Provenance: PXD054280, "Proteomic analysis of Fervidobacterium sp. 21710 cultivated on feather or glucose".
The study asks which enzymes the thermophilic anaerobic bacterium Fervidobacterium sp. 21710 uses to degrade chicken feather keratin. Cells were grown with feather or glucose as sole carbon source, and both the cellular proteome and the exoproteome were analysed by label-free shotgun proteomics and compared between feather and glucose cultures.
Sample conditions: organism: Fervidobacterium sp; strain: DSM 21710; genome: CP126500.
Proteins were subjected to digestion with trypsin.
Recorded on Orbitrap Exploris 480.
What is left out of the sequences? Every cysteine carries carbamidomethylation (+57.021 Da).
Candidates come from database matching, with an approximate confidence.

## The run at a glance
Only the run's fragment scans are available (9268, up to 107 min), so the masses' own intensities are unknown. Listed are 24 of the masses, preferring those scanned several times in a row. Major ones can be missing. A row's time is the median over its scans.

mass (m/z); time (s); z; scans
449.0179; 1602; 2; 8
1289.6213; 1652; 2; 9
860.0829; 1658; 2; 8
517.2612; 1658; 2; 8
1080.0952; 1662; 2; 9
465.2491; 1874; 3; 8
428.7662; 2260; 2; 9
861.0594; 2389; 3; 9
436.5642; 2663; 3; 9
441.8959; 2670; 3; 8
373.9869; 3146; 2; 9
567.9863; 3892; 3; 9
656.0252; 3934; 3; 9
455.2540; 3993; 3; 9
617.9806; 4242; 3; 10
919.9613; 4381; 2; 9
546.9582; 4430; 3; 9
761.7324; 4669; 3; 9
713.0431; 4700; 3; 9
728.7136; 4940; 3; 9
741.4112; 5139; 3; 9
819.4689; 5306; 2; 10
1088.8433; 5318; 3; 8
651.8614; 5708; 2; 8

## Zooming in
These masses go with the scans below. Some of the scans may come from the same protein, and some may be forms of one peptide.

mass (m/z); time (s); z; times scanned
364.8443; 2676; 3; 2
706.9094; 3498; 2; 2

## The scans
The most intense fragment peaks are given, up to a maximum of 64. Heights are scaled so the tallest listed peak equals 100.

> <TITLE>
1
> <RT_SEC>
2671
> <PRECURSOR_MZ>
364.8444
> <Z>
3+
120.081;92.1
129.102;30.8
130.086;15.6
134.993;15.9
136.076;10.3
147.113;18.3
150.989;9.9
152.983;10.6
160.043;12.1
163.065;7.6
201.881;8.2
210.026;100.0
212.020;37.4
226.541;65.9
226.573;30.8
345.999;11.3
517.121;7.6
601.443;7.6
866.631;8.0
Likeliest peptide: unidentified

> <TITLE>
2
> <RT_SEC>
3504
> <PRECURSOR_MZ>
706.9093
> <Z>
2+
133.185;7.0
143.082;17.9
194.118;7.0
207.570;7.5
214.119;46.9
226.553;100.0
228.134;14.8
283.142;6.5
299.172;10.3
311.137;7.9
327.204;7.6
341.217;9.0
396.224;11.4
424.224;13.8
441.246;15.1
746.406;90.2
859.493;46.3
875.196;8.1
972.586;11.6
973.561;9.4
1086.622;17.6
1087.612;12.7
Likeliest peptide: AAALNIIPTTTGAAK
Estimated confidence: 90%
Runners-up: n/a
Annotated peaks: b2 = 143.082 | b3 = 214.119 | internal LN = 228.134 | internal ALN = 299.172 | b4 = 327.204 | internal LNI = 341.217 | b5-NH3 = 424.224 | b5 = 441.246 | y8 = 746.406 | y9 = 859.493 | y10 = 972.586 | y11 = 1086.622

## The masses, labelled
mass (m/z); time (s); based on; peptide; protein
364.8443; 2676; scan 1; not assigned; -
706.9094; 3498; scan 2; AAALNIIPTTTGAAK; gap